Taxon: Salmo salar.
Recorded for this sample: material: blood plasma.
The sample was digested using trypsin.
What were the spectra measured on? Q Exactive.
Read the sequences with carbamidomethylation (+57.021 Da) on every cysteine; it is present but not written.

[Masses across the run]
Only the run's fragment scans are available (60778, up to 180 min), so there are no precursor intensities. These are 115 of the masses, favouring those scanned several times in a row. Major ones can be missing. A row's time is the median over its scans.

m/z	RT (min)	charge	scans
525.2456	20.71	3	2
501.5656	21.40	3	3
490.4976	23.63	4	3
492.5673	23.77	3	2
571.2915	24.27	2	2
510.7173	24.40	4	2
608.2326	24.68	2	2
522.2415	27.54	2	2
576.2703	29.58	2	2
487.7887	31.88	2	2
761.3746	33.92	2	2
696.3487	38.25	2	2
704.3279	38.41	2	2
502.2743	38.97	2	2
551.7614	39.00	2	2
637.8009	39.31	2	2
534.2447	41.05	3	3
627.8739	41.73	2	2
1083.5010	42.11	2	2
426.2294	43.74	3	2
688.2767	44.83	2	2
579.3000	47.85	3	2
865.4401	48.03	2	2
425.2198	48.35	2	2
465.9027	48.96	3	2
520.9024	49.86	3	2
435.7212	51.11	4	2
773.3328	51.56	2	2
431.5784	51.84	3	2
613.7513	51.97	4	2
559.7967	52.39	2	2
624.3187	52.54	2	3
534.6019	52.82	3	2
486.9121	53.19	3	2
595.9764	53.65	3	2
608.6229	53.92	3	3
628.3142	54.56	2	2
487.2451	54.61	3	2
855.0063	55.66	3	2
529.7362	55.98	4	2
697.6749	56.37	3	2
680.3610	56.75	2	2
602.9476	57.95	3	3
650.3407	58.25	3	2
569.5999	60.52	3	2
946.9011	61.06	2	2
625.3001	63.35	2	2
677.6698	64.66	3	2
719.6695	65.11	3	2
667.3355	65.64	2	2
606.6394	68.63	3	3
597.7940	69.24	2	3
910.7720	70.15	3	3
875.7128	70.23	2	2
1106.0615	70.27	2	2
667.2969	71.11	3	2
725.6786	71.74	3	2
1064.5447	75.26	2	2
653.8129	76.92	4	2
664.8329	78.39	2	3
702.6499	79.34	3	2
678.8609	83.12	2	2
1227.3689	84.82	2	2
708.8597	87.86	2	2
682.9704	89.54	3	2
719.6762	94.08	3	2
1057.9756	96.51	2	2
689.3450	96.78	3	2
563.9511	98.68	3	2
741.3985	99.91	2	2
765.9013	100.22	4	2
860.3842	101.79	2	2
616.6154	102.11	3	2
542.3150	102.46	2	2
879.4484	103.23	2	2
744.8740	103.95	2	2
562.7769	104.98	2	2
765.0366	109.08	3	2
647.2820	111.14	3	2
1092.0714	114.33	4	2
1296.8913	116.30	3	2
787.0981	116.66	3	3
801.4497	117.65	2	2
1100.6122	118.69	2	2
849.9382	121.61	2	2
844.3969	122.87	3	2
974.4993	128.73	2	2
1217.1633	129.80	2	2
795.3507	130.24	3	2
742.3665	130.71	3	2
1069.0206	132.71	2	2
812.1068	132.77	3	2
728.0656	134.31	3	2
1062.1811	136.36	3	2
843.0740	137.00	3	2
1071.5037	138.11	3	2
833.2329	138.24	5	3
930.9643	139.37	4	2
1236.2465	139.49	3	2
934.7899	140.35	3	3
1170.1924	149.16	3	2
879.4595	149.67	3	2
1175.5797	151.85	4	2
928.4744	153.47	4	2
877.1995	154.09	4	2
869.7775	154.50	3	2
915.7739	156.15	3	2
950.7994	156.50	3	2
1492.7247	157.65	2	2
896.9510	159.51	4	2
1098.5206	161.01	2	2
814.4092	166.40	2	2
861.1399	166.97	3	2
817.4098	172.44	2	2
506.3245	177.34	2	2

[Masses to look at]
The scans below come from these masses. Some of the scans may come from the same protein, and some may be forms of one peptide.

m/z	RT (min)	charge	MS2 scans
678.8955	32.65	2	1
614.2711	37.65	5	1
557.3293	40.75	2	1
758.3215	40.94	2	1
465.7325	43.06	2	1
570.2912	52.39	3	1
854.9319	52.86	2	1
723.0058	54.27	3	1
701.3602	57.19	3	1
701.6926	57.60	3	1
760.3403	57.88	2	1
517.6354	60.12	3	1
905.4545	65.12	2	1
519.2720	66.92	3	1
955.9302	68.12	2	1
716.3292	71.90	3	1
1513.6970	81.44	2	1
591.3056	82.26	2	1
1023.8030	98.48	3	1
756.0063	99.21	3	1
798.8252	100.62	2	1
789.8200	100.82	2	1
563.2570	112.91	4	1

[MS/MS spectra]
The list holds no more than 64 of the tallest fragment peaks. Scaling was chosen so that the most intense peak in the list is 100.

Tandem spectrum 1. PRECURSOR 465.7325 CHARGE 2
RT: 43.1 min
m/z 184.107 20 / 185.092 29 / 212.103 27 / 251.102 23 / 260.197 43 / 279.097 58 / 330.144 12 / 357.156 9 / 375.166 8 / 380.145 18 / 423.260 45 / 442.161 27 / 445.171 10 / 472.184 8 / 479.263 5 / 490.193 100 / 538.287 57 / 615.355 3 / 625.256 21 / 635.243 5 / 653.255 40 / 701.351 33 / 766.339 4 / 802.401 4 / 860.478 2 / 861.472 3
Assigned peaks:
- 212.103: b2-H2O
- 251.102: int. YD-CO
- 260.197: y2
- 279.097: int. YD
- 375.166: b3-H2O
- 380.145: int. TYD
- 423.260: y3
- 442.161: int. YDY
- 490.193: b4-H2O
- 538.287: y4
- 653.255: b5-H2O
- 701.351: y5
- 766.339: b6-H2O
- 802.401: y6
Peptide call: QTYDYLK [99%]

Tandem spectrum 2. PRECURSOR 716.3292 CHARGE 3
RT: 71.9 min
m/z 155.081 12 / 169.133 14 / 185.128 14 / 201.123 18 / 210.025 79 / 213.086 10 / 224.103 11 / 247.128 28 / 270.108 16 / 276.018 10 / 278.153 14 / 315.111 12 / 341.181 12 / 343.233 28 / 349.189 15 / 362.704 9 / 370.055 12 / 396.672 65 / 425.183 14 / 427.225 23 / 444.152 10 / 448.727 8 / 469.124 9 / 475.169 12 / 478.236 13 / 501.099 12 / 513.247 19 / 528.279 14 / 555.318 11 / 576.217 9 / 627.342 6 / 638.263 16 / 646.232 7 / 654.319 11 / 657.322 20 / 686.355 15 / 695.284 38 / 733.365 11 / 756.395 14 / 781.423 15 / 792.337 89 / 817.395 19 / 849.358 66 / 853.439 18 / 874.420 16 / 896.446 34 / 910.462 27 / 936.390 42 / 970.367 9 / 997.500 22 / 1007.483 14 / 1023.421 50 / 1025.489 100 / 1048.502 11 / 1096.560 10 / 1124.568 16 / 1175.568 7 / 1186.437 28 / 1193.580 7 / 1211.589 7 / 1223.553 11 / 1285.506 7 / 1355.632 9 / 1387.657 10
Assigned peaks:
- 155.081: int. GP
- 270.108: b3
- 278.153: y2
- 315.111: int. PGC
- 349.189: y3
- 396.672: y7(2+)
- 425.183: y8(2+)
- 444.152: int. PGCE
- 448.727: b8(2+)
- 478.236: y4
- 513.247: b9(2+)
- 528.279: int. ERIE
- 638.263: y5
- 646.232: int. PGCEAM
- 654.319: b6
- 695.284: y6
- 792.337: y7
- 849.358: y8
- 896.446: b8
- 936.390: y9
- 997.500: a9
- 1007.483: b9-H2O
- 1023.421: y10
- 1025.489: b9
- 1193.580: b11-H2O
- 1211.589: b11
- 1355.632: b13
Peptide call: DGPVERIEEVSSGPGCEAMK [99%]

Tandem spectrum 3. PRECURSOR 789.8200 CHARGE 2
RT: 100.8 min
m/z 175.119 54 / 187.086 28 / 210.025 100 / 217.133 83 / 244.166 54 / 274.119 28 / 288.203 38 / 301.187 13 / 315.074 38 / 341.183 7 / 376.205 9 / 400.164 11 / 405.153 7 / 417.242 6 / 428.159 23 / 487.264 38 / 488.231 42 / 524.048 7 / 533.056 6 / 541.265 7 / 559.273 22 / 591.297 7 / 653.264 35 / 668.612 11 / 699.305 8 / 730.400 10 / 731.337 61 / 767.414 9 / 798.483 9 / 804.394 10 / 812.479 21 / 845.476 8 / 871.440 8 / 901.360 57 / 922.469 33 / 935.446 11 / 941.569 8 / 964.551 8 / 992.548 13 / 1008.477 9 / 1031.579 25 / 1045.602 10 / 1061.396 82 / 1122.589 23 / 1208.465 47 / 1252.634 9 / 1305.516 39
Assigned peaks:
- 244.166: y2
- 274.119: b2
- 301.187: y3
- 487.264: y4
- 653.264: y11(2+)
- 699.305: y6
- 901.360: y8
- 1061.396: y9
- 1208.465: y10
- 1305.516: y11
Peptide call: SWPFCSDD(-18.01)DWGPK [40%] / SWPFCSDDD(-18.01)WGPK [40%] / SWPFCSD(-18.01)DDWGPK [5%]

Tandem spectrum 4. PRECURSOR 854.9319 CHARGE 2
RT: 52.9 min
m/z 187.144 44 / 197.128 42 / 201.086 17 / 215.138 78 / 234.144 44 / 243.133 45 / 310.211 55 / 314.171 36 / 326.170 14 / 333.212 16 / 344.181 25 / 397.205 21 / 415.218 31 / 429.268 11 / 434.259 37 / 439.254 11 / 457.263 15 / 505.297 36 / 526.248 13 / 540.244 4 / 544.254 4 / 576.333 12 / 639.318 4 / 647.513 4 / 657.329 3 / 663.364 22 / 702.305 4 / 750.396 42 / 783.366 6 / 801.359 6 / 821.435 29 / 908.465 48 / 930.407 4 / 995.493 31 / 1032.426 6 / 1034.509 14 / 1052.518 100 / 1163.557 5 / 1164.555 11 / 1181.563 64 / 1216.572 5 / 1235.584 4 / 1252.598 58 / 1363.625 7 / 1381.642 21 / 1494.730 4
Assigned peaks:
- 187.144: a2
- 197.128: b2-H2O
- 201.086: int. EA
- 215.138: b2
- 234.144: y2
- 243.133: int. LE
- 310.211: b3-H2O
- 314.171: int. LEA
- 326.170: int. TLE-H2O
- 333.212: y3
- 344.181: int. TLE
- 415.218: int. TLEA
- 429.268: a4
- 434.259: y4
- 439.254: b4-H2O
- 457.263: b4
- 505.297: y5
- 576.333: y6
- 663.364: y7
- 750.396: y8
- 821.435: y9
- 908.465: y10
- 995.493: y11
- 1034.509: y12-H2O
- 1052.518: y12
- 1163.557: y13-H2O
- 1181.563: y13
- 1252.598: y14
- 1363.625: y15-H2O
- 1381.642: y15
- 1494.730: y16
Peptide call: LTLEAEGSSASSAATVSK [99%]

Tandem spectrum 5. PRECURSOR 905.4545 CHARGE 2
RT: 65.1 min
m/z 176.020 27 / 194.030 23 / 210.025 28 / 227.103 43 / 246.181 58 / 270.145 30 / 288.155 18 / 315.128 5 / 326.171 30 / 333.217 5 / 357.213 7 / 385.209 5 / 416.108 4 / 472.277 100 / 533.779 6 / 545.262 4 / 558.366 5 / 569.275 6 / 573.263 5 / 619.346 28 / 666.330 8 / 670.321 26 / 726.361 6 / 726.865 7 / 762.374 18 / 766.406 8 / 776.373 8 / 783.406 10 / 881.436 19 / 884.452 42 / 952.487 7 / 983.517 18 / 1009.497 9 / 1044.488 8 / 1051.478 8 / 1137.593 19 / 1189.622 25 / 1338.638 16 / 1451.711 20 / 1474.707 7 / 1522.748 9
Assigned peaks:
- 227.103: int. PE
- 246.181: y2
- 270.145: b3-H2O
- 288.155: b3
- 315.128: int. GEQ
- 326.171: int. PEV
- 357.213: y3-H2O
- 472.277: y4
- 545.262: b6
- 619.346: y5
- 726.361: y12(2+)
- 726.865: y12(2+)+i
- 766.406: y6
- 783.406: b8-H2O
- 881.436: y7
- 1009.497: y8
- 1044.488: b10
- 1137.593: y9
- 1338.638: b12
- 1451.711: y12
- 1522.748: y13
Peptide call: SSLAGEQKQDFFPEVK [99%]

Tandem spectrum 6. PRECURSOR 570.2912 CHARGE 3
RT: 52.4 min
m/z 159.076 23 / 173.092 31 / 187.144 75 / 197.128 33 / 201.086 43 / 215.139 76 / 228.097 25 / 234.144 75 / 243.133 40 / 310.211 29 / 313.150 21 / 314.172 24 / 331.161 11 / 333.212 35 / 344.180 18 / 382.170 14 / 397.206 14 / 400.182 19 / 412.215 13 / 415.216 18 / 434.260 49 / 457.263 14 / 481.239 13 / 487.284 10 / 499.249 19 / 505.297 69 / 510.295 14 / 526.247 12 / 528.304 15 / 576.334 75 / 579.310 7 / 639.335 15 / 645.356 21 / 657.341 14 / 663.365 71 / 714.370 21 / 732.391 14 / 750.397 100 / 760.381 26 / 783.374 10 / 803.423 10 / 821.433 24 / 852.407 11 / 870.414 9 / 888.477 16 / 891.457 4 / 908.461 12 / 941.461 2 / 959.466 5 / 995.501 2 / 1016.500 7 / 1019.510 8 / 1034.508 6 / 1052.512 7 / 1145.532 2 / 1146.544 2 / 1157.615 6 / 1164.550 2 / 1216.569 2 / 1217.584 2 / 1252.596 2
The same neutral mass as scan 4, at another charge and at about the same time. The peaks in common include scan 4's y6, y7, y8, y9, y10, y11, y12 and y14.
Assigned peaks:
- 159.076: int. SA
- 173.092: int. AT
- 187.144: a2
- 197.128: b2-H2O
- 201.086: int. EA
- 215.139: b2
- 234.144: y2
- 243.133: int. LE
- 310.211: b3-H2O
- 314.172: int. LEA
- 331.161: int. SAAT
- 333.212: y3
- 344.180: int. TLE
- 415.216: int. TLEA
- 434.260: y4
- 457.263: b4
- 487.284: y5-H2O
- 505.297: y5
- 510.295: b5-H2O
- 528.304: b5
- 576.334: y6
- 639.335: b6-H2O
- 645.356: y7-H2O
- 657.341: b6
- 663.365: y7
- 714.370: b7
- 732.391: y8-H2O
- 750.397: y8
- 803.423: y9-H2O
- 821.433: y9
- 870.414: b9-H2O
- 908.461: y10
- 941.461: b10-H2O
- 959.466: b10
- 995.501: y11
- 1034.508: y12-H2O
- 1052.512: y12
- 1252.596: y14
Peptide call: LTLEAEGSSASSAATVSK [99%]

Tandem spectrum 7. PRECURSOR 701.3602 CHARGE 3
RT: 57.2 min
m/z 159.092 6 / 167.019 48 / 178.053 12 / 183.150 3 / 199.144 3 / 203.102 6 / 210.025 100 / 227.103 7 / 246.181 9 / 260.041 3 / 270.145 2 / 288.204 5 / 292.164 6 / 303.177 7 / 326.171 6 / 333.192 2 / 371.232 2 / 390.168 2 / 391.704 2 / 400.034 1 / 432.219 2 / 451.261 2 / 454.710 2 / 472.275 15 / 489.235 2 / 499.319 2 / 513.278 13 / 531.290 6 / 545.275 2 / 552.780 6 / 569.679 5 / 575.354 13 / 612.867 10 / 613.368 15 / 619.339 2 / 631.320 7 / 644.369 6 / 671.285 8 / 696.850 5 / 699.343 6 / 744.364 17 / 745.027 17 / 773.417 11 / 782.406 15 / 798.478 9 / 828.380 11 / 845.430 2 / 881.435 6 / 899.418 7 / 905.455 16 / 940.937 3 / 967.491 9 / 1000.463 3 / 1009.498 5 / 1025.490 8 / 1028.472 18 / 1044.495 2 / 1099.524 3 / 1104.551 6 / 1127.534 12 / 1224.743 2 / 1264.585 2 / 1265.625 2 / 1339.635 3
Assigned peaks:
- 246.181: y2
- 292.164: b2
- 432.219: y7-H2O(2+)
- 472.275: y4
- 619.339: y5
- 881.435: y7
- 905.455: y16(2+)
- 1009.498: y8
Peptide call: YKSSLAGEQKQDFFPEVK as its M+1 isotope [85%]

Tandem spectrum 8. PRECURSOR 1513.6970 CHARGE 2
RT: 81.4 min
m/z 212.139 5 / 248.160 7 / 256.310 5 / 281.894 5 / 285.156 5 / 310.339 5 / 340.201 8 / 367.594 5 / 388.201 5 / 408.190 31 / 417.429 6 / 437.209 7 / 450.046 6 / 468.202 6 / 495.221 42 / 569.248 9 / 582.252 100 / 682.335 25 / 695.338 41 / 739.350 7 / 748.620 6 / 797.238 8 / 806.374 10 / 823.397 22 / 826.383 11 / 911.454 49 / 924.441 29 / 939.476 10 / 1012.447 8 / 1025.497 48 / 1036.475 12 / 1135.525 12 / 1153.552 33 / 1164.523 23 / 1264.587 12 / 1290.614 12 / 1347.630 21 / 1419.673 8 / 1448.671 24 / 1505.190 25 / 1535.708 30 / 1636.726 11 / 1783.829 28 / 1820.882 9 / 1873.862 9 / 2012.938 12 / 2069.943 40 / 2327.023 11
Assigned peaks:
- 248.160: y2
- 285.156: int. GGLG
- 408.190: y3
- 495.221: y4
- 569.248: b8-H2O
- 582.252: y5
- 682.335: b9-H2O
- 695.338: y6
- 739.350: b10-H2O
- 806.374: y7-NH3
- 823.397: y7
- 826.383: b11-H2O
- 924.441: y8
- 939.476: b12-H2O
- 1025.497: y9
- 1135.525: y22(2+)
- 1153.552: y10
- 1290.614: y11
- 1347.630: y12
- 1419.673: y30(2+)
- 1448.671: y13
- 1505.190: prec-NH3(2+)
- 1535.708: y14
- 1783.829: y16
- 1873.862: b22
- 2069.943: y20
- 2327.023: y23
Peptide call: GMGGLGGGLGSLGGGDFTSTGHQTTQISSCTK [99%]

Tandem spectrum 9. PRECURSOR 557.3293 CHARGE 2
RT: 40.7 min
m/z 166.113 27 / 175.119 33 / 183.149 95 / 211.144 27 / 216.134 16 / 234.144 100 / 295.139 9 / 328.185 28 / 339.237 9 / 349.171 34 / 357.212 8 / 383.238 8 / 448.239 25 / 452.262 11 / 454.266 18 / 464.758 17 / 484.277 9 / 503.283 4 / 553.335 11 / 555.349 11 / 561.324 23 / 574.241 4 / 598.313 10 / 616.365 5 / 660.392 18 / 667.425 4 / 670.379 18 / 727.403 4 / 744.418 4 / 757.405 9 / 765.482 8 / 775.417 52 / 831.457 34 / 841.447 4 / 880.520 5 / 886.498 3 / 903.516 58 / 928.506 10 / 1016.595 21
Assigned peaks:
- 183.149: a2
- 211.144: b2
- 216.134: y2-H2O
- 234.144: y2
- 328.185: int. DVL
- 339.237: b3
- 349.171: y3
- 357.212: int. LKD
- 448.239: y4
- 452.262: y8(2+)
- 454.266: b4
- 484.277: b9(2+)
- 553.335: b5
- 561.324: y5
- 660.392: y6
- 757.405: y7-H2O
- 765.482: b7
- 775.417: y7
- 880.520: b8
- 886.498: y8-NH3
- 903.516: y8
- 1016.595: y9
Peptide call: PLKDVLVDSK [99%]

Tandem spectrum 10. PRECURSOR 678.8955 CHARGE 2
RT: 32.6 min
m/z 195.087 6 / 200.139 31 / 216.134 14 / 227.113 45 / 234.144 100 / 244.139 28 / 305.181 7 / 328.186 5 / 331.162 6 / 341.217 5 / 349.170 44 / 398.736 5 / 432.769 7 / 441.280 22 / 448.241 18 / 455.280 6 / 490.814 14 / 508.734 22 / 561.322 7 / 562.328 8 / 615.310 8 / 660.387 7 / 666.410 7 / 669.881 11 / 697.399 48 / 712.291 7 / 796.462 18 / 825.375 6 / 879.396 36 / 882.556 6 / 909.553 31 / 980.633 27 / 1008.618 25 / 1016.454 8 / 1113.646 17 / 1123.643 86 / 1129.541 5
Relative to scan 9, the neutral mass is about 243.13 Da heavier. The peaks in common include scan 9's y2, y3, y4, y5 and y6. Shifted by that mass: scan 9's b4 to 697.399 (b6 here), b5 to 796.462 (b7 here), b7 to 1008.618 (b9 here), b8 to 1123.643 (b10 here).
Assigned peaks:
- 216.134: y2-H2O
- 227.113: b2-NH3
- 234.144: y2
- 244.139: b2
- 328.186: int. DVL
- 331.162: y3-H2O
- 349.170: y3
- 398.736: b7(2+)
- 448.241: y4
- 455.280: b8(2+)
- 561.322: y5
- 562.328: b10(2+)
- 660.387: y6
- 669.881: prec-H2O(2+)
- 697.399: b6
- 796.462: b7
- 909.553: b8
- 1008.618: b9
- 1113.646: y10
- 1123.643: b10
Peptide call: SRPLKDVLVDSK [99%]
Probable second peptide in the scan: NIIHGSDSLDSAK, 2+, precursor 678.84. Ions: y3 305.181, b3 341.217, y10 1016.454, y11 1129.541

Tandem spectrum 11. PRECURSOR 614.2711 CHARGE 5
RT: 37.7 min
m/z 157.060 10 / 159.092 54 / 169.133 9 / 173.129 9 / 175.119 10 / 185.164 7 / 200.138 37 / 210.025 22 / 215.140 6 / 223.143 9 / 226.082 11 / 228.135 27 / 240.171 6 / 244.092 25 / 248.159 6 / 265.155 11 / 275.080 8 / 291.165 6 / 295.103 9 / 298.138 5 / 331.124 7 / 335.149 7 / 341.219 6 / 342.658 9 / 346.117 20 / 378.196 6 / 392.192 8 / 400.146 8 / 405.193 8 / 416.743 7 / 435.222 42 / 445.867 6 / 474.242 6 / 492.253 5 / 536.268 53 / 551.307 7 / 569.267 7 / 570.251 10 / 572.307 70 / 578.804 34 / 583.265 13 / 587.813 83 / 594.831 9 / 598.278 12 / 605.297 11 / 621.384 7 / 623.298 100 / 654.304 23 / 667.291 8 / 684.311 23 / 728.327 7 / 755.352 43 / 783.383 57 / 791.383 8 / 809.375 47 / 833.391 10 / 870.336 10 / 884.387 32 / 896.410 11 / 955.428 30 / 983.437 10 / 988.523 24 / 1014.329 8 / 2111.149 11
Assigned peaks:
- 159.092: imm. W
- 169.133: a2
- 291.165: y3
- 378.196: y4
- 392.192: b7(2+)
- 405.193: y8(2+)
- 435.222: y5
- 474.242: b5-H2O
- 492.253: b5
- 536.268: y6
- 569.267: b11-H2O(2+)
- 570.251: y12-H2O(2+)
- 598.278: b12-NH3(2+)
- 605.297: y7-H2O
- 623.298: y7
- 684.311: int. PGTHYQ
- 728.327: b15-H2O(2+)
- 783.383: b7
- 809.375: y8
- 896.410: y9
- 983.437: y10
Peptide call: VPGTHYQPSTSGSSSSSSSSSSSSWSTGSGSK as its M+2 isotope [90%]

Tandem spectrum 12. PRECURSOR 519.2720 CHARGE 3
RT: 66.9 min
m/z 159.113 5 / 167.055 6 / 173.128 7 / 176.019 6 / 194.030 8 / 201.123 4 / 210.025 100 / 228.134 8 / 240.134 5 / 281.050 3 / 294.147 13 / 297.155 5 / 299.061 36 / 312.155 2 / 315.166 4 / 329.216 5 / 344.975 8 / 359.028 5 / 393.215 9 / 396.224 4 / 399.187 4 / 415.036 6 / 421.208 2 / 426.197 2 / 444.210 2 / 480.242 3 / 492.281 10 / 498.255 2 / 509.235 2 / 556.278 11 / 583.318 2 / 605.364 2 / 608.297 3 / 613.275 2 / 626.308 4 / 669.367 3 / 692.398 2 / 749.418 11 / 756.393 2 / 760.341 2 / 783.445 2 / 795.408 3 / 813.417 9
Assigned peaks:
- 228.134: b2
- 294.147: y2
- 297.155: b3-H2O
- 315.166: b3
- 329.216: y3-CH4SO
- 393.215: y3
- 396.224: b4-H2O
- 421.208: int. GSLY
- 444.210: int. QSVE
- 492.281: y4-CH4SO
- 556.278: y4
- 605.364: y5-CH4SO
- 626.308: b6-H2O
- 669.367: y5
- 692.398: y6-CH4SO
- 749.418: y7-CH4SO
- 756.393: y6
- 795.408: y7-H2O
- 813.417: y7
Peptide call: VQSVETVGSLYVM(+15.99)K [99%]

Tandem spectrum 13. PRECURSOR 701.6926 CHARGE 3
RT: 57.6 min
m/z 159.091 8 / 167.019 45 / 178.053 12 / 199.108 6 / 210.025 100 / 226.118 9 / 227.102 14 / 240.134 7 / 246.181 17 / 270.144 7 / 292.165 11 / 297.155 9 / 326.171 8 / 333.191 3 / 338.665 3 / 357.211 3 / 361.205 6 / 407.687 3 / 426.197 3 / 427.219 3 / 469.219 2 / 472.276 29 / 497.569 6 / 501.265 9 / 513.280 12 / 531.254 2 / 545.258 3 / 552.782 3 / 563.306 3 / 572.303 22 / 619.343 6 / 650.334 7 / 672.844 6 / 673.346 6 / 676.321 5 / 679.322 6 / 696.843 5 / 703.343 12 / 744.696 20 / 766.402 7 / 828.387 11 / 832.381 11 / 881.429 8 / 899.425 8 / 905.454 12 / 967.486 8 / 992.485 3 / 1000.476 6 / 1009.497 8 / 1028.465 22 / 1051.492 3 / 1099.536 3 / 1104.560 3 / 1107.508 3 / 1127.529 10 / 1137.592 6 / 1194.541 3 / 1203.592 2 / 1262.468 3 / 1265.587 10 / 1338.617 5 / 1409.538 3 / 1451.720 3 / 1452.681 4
Assigned peaks:
- 246.181: y2
- 292.165: b2
- 357.211: y3-H2O
- 472.276: y4
- 619.343: y5
- 905.454: y16(2+)
- 1009.497: y8
- 1137.592: y9
- 1203.592: b11-NH3
- 1451.720: y12
Peptide call: YKSSLAGEQKQDFFPEVK as its M+2 isotope [99%]

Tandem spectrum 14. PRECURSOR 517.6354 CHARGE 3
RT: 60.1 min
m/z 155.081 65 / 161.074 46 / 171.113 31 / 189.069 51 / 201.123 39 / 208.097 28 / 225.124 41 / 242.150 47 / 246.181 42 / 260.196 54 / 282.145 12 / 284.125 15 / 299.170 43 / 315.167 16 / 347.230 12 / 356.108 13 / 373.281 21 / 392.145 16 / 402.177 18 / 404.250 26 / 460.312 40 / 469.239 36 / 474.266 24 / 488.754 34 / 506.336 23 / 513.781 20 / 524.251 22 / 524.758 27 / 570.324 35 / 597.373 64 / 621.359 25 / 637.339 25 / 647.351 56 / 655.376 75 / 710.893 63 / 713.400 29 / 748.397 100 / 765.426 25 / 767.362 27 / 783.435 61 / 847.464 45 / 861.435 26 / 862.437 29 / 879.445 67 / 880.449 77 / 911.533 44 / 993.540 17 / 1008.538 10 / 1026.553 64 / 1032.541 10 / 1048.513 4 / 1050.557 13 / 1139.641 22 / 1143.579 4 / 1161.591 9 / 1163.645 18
Assigned peaks:
- 171.113: int. GL
- 201.123: int. SL
- 225.124: b2-NH3
- 242.150: b2
- 260.196: y2
- 282.145: b3-NH3
- 299.170: b3
- 315.167: int. DKA
- 373.281: y3
- 460.312: y4
- 513.781: y9(2+)
- 570.324: y10(2+)
- 597.373: y5
- 655.376: y12(2+)
- 710.893: y13-NH3(2+)
- 765.426: y7-H2O
- 783.435: y7
- 911.533: y8
- 1008.538: y9-H2O
- 1026.553: y9
- 1139.641: y10
- 1161.591: b11-NH3
Peptide call: IQGLLDKADHSLLK [99%]

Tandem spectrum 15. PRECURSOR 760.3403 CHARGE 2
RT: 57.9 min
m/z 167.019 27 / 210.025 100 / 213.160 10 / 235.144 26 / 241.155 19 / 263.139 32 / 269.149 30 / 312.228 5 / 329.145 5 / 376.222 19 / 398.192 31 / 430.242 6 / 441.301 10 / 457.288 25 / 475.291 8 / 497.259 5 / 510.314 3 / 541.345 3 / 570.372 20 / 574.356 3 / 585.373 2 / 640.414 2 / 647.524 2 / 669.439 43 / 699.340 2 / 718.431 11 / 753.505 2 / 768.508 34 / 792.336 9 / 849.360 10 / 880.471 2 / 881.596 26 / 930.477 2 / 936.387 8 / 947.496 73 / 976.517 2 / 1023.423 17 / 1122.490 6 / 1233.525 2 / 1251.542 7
Assigned peaks:
- 241.155: a2
- 269.149: b2
- 329.145: int. SSGP
- 398.192: b3
- 497.259: b4
- 792.336: y7
- 849.360: y8
- 936.387: y9
- 1023.423: y10
- 1122.490: y11
- 1233.525: y12-H2O
- 1251.542: y12
Peptide call: (+26.02)-IEEVSSGPGCEAMK [35%]

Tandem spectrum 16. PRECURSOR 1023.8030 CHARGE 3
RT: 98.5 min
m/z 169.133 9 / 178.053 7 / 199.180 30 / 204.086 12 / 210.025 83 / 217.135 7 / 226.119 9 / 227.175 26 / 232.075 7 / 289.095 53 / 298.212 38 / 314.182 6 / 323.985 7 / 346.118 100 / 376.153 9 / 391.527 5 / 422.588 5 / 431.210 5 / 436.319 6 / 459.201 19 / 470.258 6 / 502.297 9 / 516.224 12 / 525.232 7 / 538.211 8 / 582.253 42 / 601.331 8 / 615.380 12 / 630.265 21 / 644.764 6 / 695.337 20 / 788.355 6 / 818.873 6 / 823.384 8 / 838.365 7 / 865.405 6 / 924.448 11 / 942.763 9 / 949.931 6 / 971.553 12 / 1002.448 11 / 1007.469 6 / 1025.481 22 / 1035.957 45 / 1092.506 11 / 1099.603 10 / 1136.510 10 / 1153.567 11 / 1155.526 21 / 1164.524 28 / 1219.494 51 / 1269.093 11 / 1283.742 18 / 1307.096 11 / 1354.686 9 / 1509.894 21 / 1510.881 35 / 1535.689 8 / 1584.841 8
Assigned peaks:
- 232.075: b2
- 289.095: b3
- 346.118: b4
- 459.201: b5
- 516.224: b6
- 582.253: y5
- 630.265: b8
- 695.337: y6
- 818.873: y15(2+)
- 823.384: y7
- 924.448: y8
- 949.931: y17(2+)
- 1007.469: y9-H2O
- 1025.481: y9
- 1136.510: y10-NH3
- 1153.567: y10
- 1155.526: y23-NH3(2+)
- 1269.093: y26-NH3(2+)
- 1535.689: y14
Peptide call: (+43.01)-GMGGLGGGLGSLGGGDFTSTGHQTTQISSCTK [40%]

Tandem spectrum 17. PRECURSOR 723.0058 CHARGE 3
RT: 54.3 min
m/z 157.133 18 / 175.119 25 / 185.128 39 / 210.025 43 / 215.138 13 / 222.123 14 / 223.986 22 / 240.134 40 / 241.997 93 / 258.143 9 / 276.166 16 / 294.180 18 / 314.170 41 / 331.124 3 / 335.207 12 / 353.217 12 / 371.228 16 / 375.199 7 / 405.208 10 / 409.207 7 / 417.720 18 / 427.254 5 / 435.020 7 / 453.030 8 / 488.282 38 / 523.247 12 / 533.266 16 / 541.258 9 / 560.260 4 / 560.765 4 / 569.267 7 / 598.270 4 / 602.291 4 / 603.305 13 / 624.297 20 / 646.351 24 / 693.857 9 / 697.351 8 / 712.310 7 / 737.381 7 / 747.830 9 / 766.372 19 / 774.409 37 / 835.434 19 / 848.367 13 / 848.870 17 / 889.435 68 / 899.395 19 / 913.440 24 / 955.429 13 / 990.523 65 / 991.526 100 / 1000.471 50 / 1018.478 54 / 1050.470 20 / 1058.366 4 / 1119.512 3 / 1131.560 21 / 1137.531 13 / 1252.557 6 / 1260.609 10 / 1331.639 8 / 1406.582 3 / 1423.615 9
Assigned peaks:
- 175.119: y1
- 240.134: b2-H2O
- 258.143: b2
- 314.170: int. LAE
- 353.217: b3-H2O
- 371.228: b3
- 375.199: y3
- 488.282: y4
- 560.260: y9-H2O(2+)
- 560.765: y9-H2O(2+)+i
- 569.267: y9(2+)
- 603.305: y5
- 712.310: y12(2+)
- 747.830: y13(2+)
- 766.372: y6
- 848.367: y15(2+)
- 848.870: y15(2+)+i
- 913.440: y7
- 955.429: y17(2+)
- 1000.471: y8
- 1119.512: y9-H2O
- 1137.531: y9
- 1252.557: y10
- 1406.582: y12-NH3
- 1423.615: y12
Peptide call: EKLTSNAGNDHSFYDLAER [99%]

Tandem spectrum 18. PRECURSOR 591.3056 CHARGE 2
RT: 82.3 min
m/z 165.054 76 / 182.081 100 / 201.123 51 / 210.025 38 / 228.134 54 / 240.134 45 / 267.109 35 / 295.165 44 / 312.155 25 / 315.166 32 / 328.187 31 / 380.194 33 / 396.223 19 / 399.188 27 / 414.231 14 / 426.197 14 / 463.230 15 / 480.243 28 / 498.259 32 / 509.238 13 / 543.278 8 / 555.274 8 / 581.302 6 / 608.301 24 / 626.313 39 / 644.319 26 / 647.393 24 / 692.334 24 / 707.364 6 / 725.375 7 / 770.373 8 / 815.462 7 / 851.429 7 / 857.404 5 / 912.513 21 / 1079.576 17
Against scan 12, the neutral mass is about 374.20 Da lighter. The peaks in common include that scan's b2 and b3. Shifted by that mass: scan 12's y4 to 182.081 (y1 here), y5 to 295.165 (y2 here).
Assigned peaks:
- 182.081: y1
- 228.134: b2
- 295.165: y2
- 315.166: b3
- 396.223: b4-H2O
- 414.231: b4
- 543.278: b5
- 626.313: b6-H2O
- 644.319: b6
- 725.375: b7-H2O
Peptide call: VQSVETVGSLY [99%]

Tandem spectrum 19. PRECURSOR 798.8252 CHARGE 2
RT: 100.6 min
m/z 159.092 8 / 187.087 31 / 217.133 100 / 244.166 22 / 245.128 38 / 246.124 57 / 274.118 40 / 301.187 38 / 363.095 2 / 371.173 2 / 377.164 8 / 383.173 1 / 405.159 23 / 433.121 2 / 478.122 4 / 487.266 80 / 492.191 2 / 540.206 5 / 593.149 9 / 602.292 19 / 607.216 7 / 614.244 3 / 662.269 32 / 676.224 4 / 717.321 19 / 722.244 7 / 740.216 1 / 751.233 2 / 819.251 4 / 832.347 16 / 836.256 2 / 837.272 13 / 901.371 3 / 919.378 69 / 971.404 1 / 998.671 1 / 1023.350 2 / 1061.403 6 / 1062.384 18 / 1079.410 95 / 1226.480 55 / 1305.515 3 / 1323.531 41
Assigned peaks:
- 159.092: imm. W
- 217.133: int. PF-CO
- 244.166: y2
- 245.128: int. PF
- 246.124: a2
- 274.118: b2
- 301.187: y3
- 363.095: int. CSD
- 371.173: b3
- 405.159: int. PFC
- 433.121: int. SDDD
- 478.122: int. CSDD
- 487.266: y4
- 492.191: int. PFCS
- 540.206: y9(2+)
- 602.292: y5
- 607.216: int. PFCSD
- 662.269: y11(2+)
- 717.321: y6
- 722.244: int. PFCSDD
- 832.347: y7
- 901.371: y8-H2O
- 919.378: y8
- 1061.403: y9-H2O
- 1062.384: y9-NH3
- 1079.410: y9
- 1226.480: y10
- 1305.515: y11-H2O
- 1323.531: y11
Peptide call: SWPFCSDDDWGPK [99%]

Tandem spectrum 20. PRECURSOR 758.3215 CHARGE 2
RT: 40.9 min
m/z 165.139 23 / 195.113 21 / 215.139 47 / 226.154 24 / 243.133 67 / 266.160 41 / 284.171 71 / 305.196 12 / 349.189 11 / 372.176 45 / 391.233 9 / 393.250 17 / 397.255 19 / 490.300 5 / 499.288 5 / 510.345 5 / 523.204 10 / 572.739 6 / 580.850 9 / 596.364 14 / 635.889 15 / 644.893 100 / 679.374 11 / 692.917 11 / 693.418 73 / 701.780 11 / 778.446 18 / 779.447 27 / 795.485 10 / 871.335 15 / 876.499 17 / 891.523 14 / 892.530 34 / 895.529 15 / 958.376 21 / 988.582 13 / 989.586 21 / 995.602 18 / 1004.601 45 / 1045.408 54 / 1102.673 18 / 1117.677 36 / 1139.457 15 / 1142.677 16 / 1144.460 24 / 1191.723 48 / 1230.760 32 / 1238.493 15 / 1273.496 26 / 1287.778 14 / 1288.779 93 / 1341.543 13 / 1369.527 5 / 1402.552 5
Assigned peaks:
- 215.139: a2
- 243.133: b2
- 349.189: y3
- 372.176: b3
- 523.204: y10(2+)
- 572.739: y11(2+)
- 701.780: y13(2+)
- 871.335: y8
- 958.376: y9
- 1045.408: y10
- 1144.460: y11
- 1238.493: b12
- 1341.543: a13
- 1369.527: b13
- 1402.552: y13
Peptide call: IEEVSSGPGCEAMK with a sodium ion in place of a proton (+21.982 Da) (unlocalised) [90%]

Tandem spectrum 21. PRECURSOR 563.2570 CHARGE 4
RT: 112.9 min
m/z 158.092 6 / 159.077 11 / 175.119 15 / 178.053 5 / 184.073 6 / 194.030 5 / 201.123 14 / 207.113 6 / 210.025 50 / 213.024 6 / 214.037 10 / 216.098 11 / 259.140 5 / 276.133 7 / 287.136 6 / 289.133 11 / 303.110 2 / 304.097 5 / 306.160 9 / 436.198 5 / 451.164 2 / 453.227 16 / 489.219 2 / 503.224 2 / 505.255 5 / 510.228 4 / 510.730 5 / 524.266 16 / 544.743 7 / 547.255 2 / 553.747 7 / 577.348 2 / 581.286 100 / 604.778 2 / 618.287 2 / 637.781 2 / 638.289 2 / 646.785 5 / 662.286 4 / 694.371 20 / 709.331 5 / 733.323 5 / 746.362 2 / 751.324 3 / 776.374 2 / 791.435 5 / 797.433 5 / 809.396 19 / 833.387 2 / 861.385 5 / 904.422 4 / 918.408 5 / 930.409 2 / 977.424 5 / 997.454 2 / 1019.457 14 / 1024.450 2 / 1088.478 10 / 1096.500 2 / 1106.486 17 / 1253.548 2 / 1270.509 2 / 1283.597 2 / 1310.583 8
Assigned peaks:
- 158.092: y1-NH3
- 159.077: b2
- 175.119: y1
- 216.098: b3
- 259.140: a4
- 276.133: int. FGA
- 287.136: b4
- 289.133: y2-NH3
- 304.097: int. GMD
- 306.160: y2
- 436.198: y3-NH3
- 451.164: int. FGMD
- 453.227: y3
- 510.228: b11(2+)
- 510.730: b11(2+)+i
- 524.266: y4
- 544.743: b12-H2O(2+)
- 553.747: b12(2+)
- 581.286: y5
- 646.785: b14-H2O(2+)
- 694.371: y6
- 776.374: b8
- 809.396: y7
- 833.387: b9
- 904.422: b10
- 997.454: y9
- 1019.457: b11
- 1088.478: b12-H2O
- 1106.486: b12
- 1253.548: b13
- 1310.583: b14
Peptide call: TGGAADRFGADSFGMDLGAFMR [99%]

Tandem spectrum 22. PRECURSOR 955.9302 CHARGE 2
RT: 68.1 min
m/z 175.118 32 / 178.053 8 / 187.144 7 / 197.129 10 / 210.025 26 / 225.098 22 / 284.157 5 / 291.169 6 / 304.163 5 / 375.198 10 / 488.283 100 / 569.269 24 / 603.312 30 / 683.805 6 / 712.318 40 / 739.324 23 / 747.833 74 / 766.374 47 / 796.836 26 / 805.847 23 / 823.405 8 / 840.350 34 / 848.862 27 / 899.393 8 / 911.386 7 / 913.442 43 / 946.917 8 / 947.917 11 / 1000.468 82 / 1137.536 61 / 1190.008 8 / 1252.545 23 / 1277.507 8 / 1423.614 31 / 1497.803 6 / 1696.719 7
Compared with scan 17, this peptide measures about 256.15 Da lighter. Shared peaks include that scan's y7, y8, y9, y9(2+), y10, y12, y12(2+) and y13(2+).
Assigned peaks:
- 175.118: y1
- 187.144: a2
- 197.129: b2-H2O
- 225.098: int. HS
- 284.157: b3-H2O
- 304.163: y2
- 375.198: y3
- 488.283: y4
- 569.269: y9(2+)
- 603.312: y5
- 683.805: y11(2+)
- 712.318: y12(2+)
- 739.324: y13-NH3(2+)
- 747.833: y13(2+)
- 766.374: y6
- 796.836: y14-NH3(2+)
- 840.350: y15-NH3(2+)
- 848.862: y15(2+)
- 899.393: y16(2+)
- 911.386: b9
- 913.442: y7
- 946.917: prec-H2O(2+)
- 1000.468: y8
- 1137.536: y9
- 1252.545: y10
- 1423.614: y12
- 1696.719: y15
Peptide call: LTSN(+0.98)AGNDHSFYDLAER [99%]

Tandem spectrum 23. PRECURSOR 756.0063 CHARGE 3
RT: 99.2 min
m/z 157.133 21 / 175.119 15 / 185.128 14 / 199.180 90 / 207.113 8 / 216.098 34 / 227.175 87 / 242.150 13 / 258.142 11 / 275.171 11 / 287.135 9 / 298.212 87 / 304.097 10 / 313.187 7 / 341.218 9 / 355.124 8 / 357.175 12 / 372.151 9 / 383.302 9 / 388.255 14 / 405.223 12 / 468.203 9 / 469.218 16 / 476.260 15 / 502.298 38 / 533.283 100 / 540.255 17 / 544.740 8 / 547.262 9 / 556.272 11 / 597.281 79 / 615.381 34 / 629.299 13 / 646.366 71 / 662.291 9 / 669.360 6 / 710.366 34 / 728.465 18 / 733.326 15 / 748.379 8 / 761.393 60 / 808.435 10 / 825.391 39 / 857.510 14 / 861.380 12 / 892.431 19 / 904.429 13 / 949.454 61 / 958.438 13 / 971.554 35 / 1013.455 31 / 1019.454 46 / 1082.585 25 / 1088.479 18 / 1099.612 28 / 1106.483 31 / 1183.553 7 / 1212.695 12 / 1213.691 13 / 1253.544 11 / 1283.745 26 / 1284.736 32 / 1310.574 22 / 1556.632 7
Relative to scan 21, the neutral mass is about 16.00 Da heavier. Recurring here: scan 21's b3, b4, b10, b11, b12, b13, b14 and y1. Shifted by that mass: scan 21's y3 to 469.218, y4 to 540.255, y5 to 597.281, y6 to 710.366, y7 to 825.391.
Assigned peaks:
- 175.119: y1
- 216.098: b3
- 242.150: int. LGA
- 287.135: b4
- 304.097: int. GMD
- 357.175: int. DLGA
- 405.223: y3-CH4SO
- 469.218: y3
- 476.260: y4-CH4SO
- 533.283: y5-CH4SO
- 540.255: y4
- 544.740: b12-H2O(2+)
- 597.281: y5
- 629.299: b7
- 646.366: y6-CH4SO
- 710.366: y6
- 761.393: y7-CH4SO
- 825.391: y7
- 892.431: y8-CH4SO
- 904.429: b10
- 949.454: y9-CH4SO
- 1013.455: y9
- 1019.454: b11
- 1088.479: b12-H2O
- 1106.483: b12
- 1183.553: y11-CH4SO
- 1253.544: b13
- 1310.574: b14
- 1556.632: b16
Peptide call: TGGAADRFGADSFGMDLGAFM(+15.99)R [99%]
Probable second peptide in the scan: IIAIQNEILNLQK, 2+, precursor 755.45. Ions: b2 227.175, y2 275.171, b3 298.212, y3 388.255, y4 502.298, y5 615.381, y6 728.465, y7 857.510, y8 971.554, y9 1099.612, y10 1212.695

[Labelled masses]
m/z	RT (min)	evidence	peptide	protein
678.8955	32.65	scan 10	SRPLKDVLVDSK	Fibrinogen alpha chain (A0A1S3N9Y0)
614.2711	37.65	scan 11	VPGTHYQPSTSGSSSSSSSSSSSSWSTGSGSK as its M+2 isotope	Fibrinogen alpha chain (A0A1S3N9Y0)
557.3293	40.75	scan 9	PLKDVLVDSK	Fibrinogen alpha chain (A0A1S3N9Y0)
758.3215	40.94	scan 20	IEEVSSGPGCEAMK, carrying a sodium ion in place of a proton (+21.982 Da) at an undetermined site	Fibrinogen alpha chain (A0A1S3N9Y0)
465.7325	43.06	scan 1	QTYDYLK	Fibrinogen alpha chain (A0A1S3N9Y0)
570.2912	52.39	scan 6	LTLEAEGSSASSAATVSK	Fibrinogen alpha chain (A0A1S3N9Y0)
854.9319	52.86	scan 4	LTLEAEGSSASSAATVSK	Fibrinogen alpha chain (A0A1S3N9Y0)
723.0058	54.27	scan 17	EKLTSNAGNDHSFYDLAER	Fibrinogen alpha chain (A0A1S3N9Y0)
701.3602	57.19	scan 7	YKSSLAGEQKQDFFPEVK as its M+1 isotope	Fibrinogen alpha chain (A0A1S3N9Y0)
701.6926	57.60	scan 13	YKSSLAGEQKQDFFPEVK as its M+2 isotope	Fibrinogen alpha chain (A0A1S3N9Y0)
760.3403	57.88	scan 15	(+26.02)-IEEVSSGPGCEAMK (only a guess)	Fibrinogen alpha chain (A0A1S3N9Y0), if the peptide is right
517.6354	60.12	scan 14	IQGLLDKADHSLLK	Fibrinogen alpha chain (A0A1S3N9Y0)
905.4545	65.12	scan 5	SSLAGEQKQDFFPEVK	Fibrinogen alpha chain (A0A1S3N9Y0)
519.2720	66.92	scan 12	VQSVETVGSLYVM(+15.99)K	Fibrinogen alpha chain (A0A1S3N9Y0)
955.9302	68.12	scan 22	LTSN(+0.98)AGNDHSFYDLAER	Fibrinogen alpha chain (A0A1S3N9Y0)
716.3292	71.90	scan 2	DGPVERIEEVSSGPGCEAMK	Fibrinogen alpha chain (A0A1S3N9Y0)
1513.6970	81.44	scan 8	GMGGLGGGLGSLGGGDFTSTGHQTTQISSCTK	Fibrinogen alpha chain (A0A1S3N9Y0)
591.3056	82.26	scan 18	VQSVETVGSLY	Fibrinogen alpha chain (A0A1S3N9Y0)
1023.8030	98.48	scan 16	(+43.01)-GMGGLGGGLGSLGGGDFTSTGHQTTQISSCTK (only a guess)	Fibrinogen alpha chain (A0A1S3N9Y0), if the peptide is right
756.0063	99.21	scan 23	TGGAADRFGADSFGMDLGAFM(+15.99)R	Fibrinogen alpha chain (A0A1S3N9Y0)
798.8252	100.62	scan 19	SWPFCSDDDWGPK	Fibrinogen alpha chain (A0A1S3N9Y0)
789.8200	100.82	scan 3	SWPFCSDD(-18.01)DWGPK (site uncertain)	Fibrinogen alpha chain (A0A1S3N9Y0)
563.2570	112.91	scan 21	TGGAADRFGADSFGMDLGAFMR	Fibrinogen alpha chain (A0A1S3N9Y0)

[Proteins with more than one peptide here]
- Scans 1, 2, 3, 4, 5, 6, 7, 8, 9, 10, 11, 12, 13, 14, 17, 18, 19, 20, 21, 22 and 23: 17 peptides of Fibrinogen alpha chain (LOC106578169, A0A1S3N9Y0). These scans cover residues 48-60, 67-80, 105-130, 209-252, 256-305, 337-368, 379-398 and 446-467 of its 503 residues. Scans 15 and 16 may belong here too.